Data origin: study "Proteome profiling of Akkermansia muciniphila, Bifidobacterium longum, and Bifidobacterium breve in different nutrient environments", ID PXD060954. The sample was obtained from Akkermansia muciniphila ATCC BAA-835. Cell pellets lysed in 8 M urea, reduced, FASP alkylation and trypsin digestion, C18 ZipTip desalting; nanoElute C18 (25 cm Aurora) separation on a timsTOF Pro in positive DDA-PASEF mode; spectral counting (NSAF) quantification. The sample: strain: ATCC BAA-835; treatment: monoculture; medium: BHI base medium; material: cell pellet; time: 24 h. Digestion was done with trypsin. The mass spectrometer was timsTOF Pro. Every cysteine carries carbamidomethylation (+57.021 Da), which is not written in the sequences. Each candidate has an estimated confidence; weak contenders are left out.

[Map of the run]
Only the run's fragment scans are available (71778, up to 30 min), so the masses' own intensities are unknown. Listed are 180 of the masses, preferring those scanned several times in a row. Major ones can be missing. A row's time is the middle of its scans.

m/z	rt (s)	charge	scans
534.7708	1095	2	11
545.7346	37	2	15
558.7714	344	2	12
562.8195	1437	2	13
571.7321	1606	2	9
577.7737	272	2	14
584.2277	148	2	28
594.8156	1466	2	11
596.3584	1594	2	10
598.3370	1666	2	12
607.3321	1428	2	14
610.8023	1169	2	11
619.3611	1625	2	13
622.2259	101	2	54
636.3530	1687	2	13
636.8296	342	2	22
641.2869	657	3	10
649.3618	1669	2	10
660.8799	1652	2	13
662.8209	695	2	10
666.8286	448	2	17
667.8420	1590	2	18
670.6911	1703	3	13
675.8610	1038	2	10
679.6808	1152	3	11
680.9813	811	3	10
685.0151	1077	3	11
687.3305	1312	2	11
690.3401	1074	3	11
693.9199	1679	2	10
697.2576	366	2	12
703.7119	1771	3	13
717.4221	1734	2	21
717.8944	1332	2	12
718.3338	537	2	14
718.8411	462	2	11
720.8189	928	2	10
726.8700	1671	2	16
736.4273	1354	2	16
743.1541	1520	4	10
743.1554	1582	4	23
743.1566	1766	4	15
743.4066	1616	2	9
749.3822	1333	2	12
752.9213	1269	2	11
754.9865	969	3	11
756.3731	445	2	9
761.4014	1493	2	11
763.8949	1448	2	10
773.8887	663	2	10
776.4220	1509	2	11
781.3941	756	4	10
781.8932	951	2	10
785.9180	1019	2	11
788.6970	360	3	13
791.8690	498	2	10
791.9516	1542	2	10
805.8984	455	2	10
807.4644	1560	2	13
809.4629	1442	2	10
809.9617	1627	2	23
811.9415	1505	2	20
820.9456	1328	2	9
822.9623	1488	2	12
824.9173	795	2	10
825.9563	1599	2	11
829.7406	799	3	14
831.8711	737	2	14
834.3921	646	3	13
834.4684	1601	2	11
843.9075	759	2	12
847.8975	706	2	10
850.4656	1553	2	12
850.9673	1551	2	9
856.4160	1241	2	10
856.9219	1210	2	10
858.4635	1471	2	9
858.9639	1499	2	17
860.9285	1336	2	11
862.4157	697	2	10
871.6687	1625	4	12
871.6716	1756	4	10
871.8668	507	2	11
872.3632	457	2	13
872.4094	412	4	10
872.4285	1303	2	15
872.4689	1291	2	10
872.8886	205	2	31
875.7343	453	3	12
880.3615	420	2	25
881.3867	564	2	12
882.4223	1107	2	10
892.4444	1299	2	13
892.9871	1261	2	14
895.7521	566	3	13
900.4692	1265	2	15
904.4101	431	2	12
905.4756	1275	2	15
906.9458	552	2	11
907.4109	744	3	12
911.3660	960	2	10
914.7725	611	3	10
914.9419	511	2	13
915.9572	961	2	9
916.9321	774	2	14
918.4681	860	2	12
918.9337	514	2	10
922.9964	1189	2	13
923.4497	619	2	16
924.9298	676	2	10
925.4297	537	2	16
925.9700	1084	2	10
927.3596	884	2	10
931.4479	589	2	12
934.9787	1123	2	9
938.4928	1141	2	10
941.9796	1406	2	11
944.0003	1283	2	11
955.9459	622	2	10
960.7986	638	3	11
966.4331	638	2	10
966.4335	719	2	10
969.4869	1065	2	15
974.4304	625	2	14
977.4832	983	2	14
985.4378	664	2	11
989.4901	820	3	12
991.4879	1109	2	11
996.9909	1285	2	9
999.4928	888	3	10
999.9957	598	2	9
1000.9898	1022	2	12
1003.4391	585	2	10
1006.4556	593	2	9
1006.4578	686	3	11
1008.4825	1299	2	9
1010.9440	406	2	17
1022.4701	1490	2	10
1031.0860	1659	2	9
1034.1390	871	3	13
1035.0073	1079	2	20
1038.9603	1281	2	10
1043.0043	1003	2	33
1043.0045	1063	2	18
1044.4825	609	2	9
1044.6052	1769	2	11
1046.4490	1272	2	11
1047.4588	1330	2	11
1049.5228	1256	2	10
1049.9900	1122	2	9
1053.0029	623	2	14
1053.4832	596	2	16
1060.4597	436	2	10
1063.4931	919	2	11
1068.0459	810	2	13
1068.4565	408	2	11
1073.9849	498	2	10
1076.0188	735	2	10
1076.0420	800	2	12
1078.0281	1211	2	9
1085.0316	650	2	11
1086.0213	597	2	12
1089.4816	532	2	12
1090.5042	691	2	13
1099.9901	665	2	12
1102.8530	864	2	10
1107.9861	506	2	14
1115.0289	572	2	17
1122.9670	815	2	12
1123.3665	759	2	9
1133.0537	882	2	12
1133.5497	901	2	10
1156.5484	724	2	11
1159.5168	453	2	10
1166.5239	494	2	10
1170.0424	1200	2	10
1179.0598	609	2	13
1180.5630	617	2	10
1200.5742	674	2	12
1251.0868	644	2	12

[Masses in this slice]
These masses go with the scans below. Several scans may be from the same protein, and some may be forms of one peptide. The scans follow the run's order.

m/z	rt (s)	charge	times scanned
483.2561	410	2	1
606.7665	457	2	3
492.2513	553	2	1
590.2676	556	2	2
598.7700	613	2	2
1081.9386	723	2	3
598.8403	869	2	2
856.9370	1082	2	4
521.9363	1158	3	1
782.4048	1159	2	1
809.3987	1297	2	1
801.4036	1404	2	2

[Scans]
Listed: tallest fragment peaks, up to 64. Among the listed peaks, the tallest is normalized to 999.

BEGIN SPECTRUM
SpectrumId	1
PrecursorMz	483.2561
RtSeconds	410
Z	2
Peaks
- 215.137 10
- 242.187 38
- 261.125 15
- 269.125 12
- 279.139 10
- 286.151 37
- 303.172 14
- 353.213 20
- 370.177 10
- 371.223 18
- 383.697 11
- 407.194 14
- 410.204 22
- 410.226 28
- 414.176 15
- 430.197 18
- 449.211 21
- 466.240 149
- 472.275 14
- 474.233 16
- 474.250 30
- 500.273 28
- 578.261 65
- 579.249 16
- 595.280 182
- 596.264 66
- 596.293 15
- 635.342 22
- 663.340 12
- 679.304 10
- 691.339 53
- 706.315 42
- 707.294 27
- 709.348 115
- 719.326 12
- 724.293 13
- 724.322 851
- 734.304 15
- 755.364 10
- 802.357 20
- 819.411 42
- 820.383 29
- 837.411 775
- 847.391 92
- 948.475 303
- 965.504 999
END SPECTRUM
Proposed sequence: KLEEYRQ
Confidence: high, 99%
Source protein: Adenylate kinase (adk, B2UQN1)
Assigned peaks:
  303.172 y2
  466.240 y3
  595.280 y4
  724.322 y5
  837.411 y6
  242.187 b2
  371.223 b3
  500.273 b4
  663.340 b5
  410.226 b6^2+
  286.151 y2-17
  449.211 y3-17
  578.261 y4-17
  706.315 y5-18
  707.294 y5-17
  819.411 y6-18
  820.383 y6-17
  410.204 y6-18^2+
  353.213 b3-18
  472.275 a4
  635.342 a5
  474.250 precursor-18^2+
  965.504 precursor

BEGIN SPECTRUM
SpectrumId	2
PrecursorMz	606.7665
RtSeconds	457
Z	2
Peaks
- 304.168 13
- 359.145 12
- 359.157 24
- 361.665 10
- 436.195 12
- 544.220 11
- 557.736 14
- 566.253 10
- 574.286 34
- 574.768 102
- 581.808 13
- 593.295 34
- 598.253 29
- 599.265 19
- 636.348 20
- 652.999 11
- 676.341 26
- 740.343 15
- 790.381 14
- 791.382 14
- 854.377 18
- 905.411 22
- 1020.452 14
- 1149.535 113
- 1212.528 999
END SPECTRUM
Proposed sequence: KDDNM(+15.99)EAFAR
Confidence: fairly high, 90%
Source protein: Adenylate kinase (adk, B2UQN1)
Assigned peaks:
  593.295 y5
  740.343 y6
  854.377 y7
  359.157 b3
  676.341 y6-64
  361.665 y6-18^2+
  790.381 y7-64
  905.411 y8-64
  574.768 precursor-64^2+
  598.253 precursor-17^2+
  1212.528 precursor

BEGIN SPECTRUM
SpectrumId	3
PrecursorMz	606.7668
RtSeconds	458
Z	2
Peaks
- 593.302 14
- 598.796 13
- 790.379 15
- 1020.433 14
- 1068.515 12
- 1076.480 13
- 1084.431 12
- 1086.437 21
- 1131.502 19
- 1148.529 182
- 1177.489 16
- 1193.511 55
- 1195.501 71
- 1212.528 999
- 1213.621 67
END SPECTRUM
Proposed sequence: KDDNM(+15.99)EAFAR
Confidence: low, 60%
Source protein: Adenylate kinase (adk, B2UQN1), if the peptide is right
Assigned peaks:
  593.302 y5
  1084.431 y9
  790.379 y7-64
  1020.433 y9-64
  1212.528 precursor

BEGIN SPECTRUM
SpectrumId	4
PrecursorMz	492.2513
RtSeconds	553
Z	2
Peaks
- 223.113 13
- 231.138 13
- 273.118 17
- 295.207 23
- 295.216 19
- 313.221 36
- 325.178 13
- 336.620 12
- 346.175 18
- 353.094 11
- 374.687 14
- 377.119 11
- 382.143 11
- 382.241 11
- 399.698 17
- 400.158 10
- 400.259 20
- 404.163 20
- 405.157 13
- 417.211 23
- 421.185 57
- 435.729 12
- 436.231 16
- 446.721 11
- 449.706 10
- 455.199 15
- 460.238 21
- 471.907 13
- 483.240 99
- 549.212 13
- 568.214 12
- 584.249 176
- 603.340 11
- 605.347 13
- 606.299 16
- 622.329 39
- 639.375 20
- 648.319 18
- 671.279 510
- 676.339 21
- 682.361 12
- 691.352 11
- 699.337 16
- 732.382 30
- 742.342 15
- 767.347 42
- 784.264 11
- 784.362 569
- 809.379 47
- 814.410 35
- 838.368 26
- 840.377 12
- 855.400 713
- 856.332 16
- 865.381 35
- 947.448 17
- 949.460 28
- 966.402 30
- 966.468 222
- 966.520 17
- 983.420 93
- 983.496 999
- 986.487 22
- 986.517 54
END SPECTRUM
Proposed sequence: KALSYMDR
Confidence: high, 99%
Source protein: Adenylate kinase (adk, B2UQN1)
Assigned peaks:
  421.185 y3
  584.249 y4
  671.279 y5
  784.362 y6
  855.400 y7
  313.221 b3
  809.379 b7
  273.118 y2-17
  404.163 y3-17
  838.368 y7-17
  295.216 b3-18
  382.241 b4-18
  676.339 b6-18
  483.240 precursor-18^2+
  983.496 precursor
  382.143 internal SYM

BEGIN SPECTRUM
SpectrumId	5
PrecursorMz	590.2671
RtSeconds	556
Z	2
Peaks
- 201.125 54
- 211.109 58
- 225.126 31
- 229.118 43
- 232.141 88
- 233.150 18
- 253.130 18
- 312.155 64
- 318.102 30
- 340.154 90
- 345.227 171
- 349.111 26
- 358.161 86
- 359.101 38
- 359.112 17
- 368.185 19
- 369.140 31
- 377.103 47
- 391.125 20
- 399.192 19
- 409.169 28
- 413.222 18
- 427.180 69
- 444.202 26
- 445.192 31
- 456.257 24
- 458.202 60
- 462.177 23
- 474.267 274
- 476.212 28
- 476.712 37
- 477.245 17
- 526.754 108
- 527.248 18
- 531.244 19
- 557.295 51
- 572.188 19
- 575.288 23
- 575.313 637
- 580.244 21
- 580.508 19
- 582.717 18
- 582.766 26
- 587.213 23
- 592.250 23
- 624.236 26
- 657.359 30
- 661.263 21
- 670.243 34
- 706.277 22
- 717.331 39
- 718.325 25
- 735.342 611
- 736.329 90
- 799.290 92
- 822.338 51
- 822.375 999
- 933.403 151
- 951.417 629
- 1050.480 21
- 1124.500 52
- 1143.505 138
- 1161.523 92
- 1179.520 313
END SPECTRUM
Proposed sequence: EVESCTELGR
Confidence: high, 99%
Source protein: Adenylate kinase (adk, B2UQN1)
Assigned peaks:
  232.141 y2
  345.227 y3
  474.267 y4
  575.313 y5
  735.342 y6
  822.375 y7
  951.417 y8
  476.212 y8^2+
  1050.480 y9
  229.118 b2
  358.161 b3
  445.192 b4
  706.277 b6
  456.257 y4-18
  557.295 y5-18
  717.331 y6-18
  718.325 y6-17
  933.403 y8-18
  211.109 b2-18
  340.154 b3-18
  427.180 b4-18
  587.213 b5-18
  201.125 a2
  391.125 internal CTE

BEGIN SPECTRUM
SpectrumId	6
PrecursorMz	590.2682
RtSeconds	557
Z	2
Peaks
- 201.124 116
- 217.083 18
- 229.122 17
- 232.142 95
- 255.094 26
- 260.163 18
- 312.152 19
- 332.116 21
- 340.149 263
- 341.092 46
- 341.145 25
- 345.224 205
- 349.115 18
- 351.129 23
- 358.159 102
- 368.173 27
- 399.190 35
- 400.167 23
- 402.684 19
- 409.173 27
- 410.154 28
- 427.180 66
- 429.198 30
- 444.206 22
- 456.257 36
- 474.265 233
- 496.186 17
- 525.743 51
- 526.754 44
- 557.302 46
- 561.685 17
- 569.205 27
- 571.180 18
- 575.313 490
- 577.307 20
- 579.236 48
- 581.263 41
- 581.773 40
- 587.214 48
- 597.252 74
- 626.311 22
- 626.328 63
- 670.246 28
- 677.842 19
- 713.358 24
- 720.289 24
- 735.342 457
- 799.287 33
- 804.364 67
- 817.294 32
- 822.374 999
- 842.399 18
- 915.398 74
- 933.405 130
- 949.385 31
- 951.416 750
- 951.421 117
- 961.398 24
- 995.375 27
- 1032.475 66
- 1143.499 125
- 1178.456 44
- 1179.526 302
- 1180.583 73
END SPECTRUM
The same precursor as scan 5 and at about the same time. Recurring here: that scan's b3, y2, y3, y4, y5, y6, y7 and y8.
Proposed sequence: EVESCTELGR
Confidence: high, 99%
Source protein: Adenylate kinase (adk, B2UQN1)
Assigned peaks:
  232.142 y2
  345.224 y3
  474.265 y4
  575.313 y5
  735.342 y6
  368.173 y6^2+
  822.374 y7
  951.421 y8
  525.743 y9^2+
  229.122 b2
  358.159 b3
  456.257 y4-18
  557.302 y5-18
  804.364 y7-18
  402.684 y7-18^2+
  933.405 y8-18
  1032.475 y9-18
  340.149 b3-18
  427.180 b4-18
  587.214 b5-18
  817.294 b7-18
  201.124 a2
  581.263 precursor-18^2+
  1179.526 precursor
  349.115 internal SCT

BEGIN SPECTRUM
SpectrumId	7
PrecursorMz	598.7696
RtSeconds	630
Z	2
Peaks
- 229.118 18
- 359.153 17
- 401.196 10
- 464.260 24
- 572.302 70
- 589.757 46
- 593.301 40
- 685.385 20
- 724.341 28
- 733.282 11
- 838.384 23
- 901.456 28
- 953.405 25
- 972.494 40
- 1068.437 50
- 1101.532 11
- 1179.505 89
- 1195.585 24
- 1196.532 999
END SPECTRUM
Compared with scan 2, the neutral mass is about 15.99 Da lighter. Shared peaks include scan 2's b3 and y5. Shifted by that mass: scan 2's y6 to 724.341, y7 to 838.384.
Proposed sequence: KDDNMEAFAR
Confidence: high, 99%
Source protein: Adenylate kinase (adk, B2UQN1)
Assigned peaks:
  464.260 y4
  593.301 y5
  724.341 y6
  838.384 y7
  953.405 y8
  1068.437 y9
  359.153 b3
  733.282 b6
  1196.532 precursor

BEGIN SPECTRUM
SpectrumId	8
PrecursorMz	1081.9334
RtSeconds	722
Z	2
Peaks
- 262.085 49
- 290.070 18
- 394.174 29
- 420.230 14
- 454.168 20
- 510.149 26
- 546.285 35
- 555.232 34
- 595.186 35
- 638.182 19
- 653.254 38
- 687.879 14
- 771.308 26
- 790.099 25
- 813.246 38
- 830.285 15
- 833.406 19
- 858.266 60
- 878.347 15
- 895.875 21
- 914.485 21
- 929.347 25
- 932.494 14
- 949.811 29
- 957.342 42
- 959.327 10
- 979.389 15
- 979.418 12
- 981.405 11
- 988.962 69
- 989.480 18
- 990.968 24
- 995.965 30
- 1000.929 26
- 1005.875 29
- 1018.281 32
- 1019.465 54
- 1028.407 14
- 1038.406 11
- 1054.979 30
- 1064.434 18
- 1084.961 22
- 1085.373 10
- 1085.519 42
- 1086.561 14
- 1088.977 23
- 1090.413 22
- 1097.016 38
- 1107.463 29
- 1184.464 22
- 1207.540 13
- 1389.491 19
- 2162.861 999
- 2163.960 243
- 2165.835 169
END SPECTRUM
Proposed sequence: ECSTCGYVVQTPEEECSK
Confidence: fairly high, 90%
Source protein: Adenylate kinase (adk, B2UQN1)
Assigned peaks:
  394.174 y3
  878.347 y7
  979.418 y8
  1107.463 y9
  638.182 b5
  858.266 b7
  957.342 b8
  1184.464 b10
  1090.413 y9-17
  1038.406 b9-18
  262.085 a2
  929.347 a8
  2162.861 precursor

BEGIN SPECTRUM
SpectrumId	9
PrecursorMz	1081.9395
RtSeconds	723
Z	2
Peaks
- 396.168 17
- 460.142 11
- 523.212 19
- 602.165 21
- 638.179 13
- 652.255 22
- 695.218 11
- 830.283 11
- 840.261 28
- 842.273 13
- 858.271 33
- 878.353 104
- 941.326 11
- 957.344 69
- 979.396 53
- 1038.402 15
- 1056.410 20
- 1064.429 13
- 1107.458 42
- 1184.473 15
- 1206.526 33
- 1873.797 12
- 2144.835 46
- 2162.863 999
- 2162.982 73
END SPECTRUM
Same precursor as scan 8 and at about the same time. Shared peaks include scan 8's b5, b7, b8, b10, y7, y8 and y9.
Proposed sequence: ECSTCGYVVQTPEEECSK
Confidence: high, 99%
Source protein: Adenylate kinase (adk, B2UQN1)
Assigned peaks:
  523.212 y4
  652.255 y5
  878.353 y7
  979.396 y8
  1107.458 y9
  1206.526 y10
  1873.797 y16
  638.179 b5
  695.218 b6
  858.271 b7
  957.344 b8
  1056.410 b9
  1184.473 b10
  460.142 b4-18
  840.261 b7-18
  1038.402 b9-18
  830.283 a7
  2162.863 precursor

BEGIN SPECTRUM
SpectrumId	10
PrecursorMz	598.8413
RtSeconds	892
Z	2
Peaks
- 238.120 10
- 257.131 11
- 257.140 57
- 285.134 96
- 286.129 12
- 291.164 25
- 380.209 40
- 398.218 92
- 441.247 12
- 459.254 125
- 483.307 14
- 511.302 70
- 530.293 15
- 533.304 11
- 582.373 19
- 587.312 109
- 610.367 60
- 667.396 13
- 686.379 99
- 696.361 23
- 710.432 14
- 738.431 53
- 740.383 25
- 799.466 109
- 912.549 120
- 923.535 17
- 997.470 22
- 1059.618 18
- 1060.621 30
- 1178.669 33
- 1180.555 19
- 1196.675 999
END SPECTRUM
Proposed sequence: HFILVGAPASGK
Confidence: high, 99%
Source protein: Adenylate kinase (adk, B2UQN1)
Assigned peaks:
  291.164 y3
  459.254 y5
  530.293 y6
  587.312 y7
  686.379 y8
  799.466 y9
  912.549 y10
  1059.618 y11
  285.134 b2
  398.218 b3
  511.302 b4
  610.367 b5
  667.396 b6
  738.431 b7
  441.247 y5-18
  380.209 b3-18
  257.140 a2
  483.307 a4
  582.373 a5
  710.432 a7
  1196.675 precursor

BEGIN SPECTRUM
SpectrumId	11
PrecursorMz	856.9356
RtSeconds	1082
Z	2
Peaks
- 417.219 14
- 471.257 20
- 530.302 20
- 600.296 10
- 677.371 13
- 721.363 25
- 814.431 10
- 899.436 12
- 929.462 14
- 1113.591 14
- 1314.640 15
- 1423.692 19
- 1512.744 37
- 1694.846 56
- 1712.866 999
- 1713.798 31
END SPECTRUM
Proposed sequence: TVAQAEALDHFLNQR
Confidence: high, 99%
Source protein: Adenylate kinase (adk, B2UQN1)
Assigned peaks:
  417.219 y3
  530.302 y4
  677.371 y5
  814.431 y6
  929.462 y7
  1113.591 y9
  721.363 y12^2+
  1512.744 y13
  471.257 b5
  600.296 b6
  899.436 b9
  1423.692 y12-18
  1712.866 precursor

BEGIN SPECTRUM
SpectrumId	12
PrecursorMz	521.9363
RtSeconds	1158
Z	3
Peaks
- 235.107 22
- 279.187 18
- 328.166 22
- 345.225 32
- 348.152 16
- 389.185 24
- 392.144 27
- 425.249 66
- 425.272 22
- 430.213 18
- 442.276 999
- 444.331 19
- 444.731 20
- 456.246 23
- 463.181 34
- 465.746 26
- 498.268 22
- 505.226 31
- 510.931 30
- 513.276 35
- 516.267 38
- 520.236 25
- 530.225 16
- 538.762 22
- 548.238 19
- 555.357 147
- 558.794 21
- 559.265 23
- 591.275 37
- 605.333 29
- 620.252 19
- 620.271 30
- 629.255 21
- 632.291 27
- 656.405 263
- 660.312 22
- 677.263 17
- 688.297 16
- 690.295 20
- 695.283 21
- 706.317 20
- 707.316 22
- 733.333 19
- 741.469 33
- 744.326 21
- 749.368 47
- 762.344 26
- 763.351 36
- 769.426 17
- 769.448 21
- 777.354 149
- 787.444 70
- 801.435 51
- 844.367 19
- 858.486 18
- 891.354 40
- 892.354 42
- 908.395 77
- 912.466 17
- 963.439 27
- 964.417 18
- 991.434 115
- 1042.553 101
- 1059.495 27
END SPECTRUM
Proposed sequence: WKDFEAMTLPVAR
Confidence: high, 99%
Source protein: Adenylate kinase (adk, B2UQN1)
Assigned peaks:
  345.225 y3
  442.276 y4
  555.357 y5
  656.405 y6
  787.444 y7
  858.486 y8
  430.213 b3
  706.317 b5
  777.354 b6
  389.185 b6^2+
  908.395 b7
  505.226 b8^2+
  425.249 y4-17
  769.448 y7-18
  558.794 y10-18^2+
  559.265 b4-18
  688.297 b5-18
  891.354 b7-17
  991.434 b8-18
  516.267 precursor-17^3+
  348.152 internal FEA
  392.144 internal DFE
  463.181 internal DFEA
  520.236 internal KDFE
  892.354 b7-17 isotope

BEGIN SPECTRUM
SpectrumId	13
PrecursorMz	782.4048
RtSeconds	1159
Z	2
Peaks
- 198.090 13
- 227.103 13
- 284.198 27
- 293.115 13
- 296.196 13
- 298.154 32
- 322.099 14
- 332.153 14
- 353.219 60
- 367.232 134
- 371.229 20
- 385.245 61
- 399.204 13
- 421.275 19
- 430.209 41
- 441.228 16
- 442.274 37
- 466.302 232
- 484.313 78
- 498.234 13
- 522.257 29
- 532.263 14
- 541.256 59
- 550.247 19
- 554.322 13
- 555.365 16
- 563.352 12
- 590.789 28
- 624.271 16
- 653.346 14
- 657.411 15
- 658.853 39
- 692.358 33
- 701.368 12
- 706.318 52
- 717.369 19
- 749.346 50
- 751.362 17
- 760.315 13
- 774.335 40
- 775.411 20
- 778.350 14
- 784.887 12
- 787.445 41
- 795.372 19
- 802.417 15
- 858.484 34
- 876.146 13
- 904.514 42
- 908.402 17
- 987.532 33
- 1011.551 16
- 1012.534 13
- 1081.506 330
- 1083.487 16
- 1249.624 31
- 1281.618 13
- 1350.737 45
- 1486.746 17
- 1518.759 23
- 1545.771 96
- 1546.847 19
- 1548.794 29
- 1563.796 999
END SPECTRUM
The same neutral mass as scan 12, in a different charge state and at about the same time. Recurring here: that scan's b3, b5, b7, y4, y5, y7 and y8.
Proposed sequence: WKDFEAMTLPVAR
Confidence: fairly high, 90%
Source protein: Adenylate kinase (adk, B2UQN1)
Assigned peaks:
  442.274 y4
  555.365 y5
  787.445 y7
  858.484 y8
  987.532 y9
  1249.624 y11
  430.209 b3
  706.318 b5
  908.402 b7
  298.154 b2-17
  760.315 b6-17
  1563.796 precursor

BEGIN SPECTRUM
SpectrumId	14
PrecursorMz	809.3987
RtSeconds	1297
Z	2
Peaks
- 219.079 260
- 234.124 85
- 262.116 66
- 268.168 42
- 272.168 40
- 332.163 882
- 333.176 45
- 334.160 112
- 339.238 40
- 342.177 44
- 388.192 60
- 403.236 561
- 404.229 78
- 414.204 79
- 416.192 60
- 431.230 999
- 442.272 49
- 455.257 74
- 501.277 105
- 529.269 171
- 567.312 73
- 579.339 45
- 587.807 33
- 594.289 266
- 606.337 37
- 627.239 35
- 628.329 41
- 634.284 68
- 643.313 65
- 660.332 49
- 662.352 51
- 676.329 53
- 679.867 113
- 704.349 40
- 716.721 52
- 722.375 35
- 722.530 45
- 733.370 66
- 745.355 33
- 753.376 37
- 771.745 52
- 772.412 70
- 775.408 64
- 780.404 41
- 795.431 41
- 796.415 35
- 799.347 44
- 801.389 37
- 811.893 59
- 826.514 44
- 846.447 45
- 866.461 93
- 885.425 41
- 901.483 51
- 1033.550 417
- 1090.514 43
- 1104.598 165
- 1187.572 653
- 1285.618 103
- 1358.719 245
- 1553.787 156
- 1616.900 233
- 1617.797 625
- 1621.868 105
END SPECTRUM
Proposed sequence: AM(+15.99)LVPDEIVNDMVR
Confidence: high, 99%
Source protein: Adenylate kinase (adk, B2UQN1)
Assigned peaks:
  733.370 y6
  846.447 y7
  1090.514 y9
  1187.572 y10
  594.289 y10^2+
  219.079 b2
  332.163 b3
  431.230 b4
  643.313 b6
  885.425 b8
  403.236 a4
  1617.797 precursor

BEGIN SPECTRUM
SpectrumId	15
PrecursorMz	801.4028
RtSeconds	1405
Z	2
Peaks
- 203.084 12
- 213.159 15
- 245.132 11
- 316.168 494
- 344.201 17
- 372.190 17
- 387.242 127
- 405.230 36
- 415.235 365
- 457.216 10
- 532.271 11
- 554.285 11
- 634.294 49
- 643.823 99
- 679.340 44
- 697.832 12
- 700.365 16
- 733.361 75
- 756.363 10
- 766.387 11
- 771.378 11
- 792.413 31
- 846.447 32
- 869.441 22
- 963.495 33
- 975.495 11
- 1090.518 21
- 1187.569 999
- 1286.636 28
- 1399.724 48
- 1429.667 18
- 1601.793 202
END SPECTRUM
Compared with scan 14, this peptide measures about 15.99 Da lighter. The peaks in common include scan 14's y6, y7, y9 and y10. Shifted by that mass: scan 14's b2 to 203.084, b3 to 316.168, b4 to 415.235, b8 to 869.441.
Proposed sequence: AMLVPDEIVNDMVR
Confidence: high, 99%
Source protein: Adenylate kinase (adk, B2UQN1)
Assigned peaks:
  405.230 y3
  634.294 y5
  733.361 y6
  846.447 y7
  975.495 y8
  1090.518 y9
  1187.569 y10
  1286.636 y11
  643.823 y11^2+
  1399.724 y12
  700.365 y12^2+
  203.084 b2
  316.168 b3
  415.235 b4
  756.363 b7
  869.441 b8
  387.242 a4
  1601.793 precursor
  213.159 internal LV
  245.132 internal ML
  344.201 internal MLV

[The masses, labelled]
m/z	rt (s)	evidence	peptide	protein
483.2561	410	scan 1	KLEEYRQ	adk
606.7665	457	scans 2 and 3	KDDNM(+15.99)EAFAR	adk
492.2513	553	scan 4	KALSYMDR	adk
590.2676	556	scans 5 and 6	EVESCTELGR	adk
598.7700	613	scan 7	KDDNMEAFAR	adk
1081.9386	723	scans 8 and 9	ECSTCGYVVQTPEEECSK	adk
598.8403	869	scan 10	HFILVGAPASGK	adk
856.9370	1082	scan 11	TVAQAEALDHFLNQR	adk
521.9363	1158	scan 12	WKDFEAMTLPVAR	adk
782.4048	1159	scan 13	WKDFEAMTLPVAR	adk
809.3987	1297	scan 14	AM(+15.99)LVPDEIVNDMVR	adk
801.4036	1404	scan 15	AMLVPDEIVNDMVR	adk

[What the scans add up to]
- Scans 1, 2, 4, 5, 6, 7, 8, 9, 10, 11, 12, 13, 14 and 15: 9 peptides of Adenylate kinase (adk, B2UQN1). These scans cover residues 6-17, 42-73, 92-106, 132-149, 158-167, 169-181 and 210-216 of its 216 residues. Scan 3 may belong here too.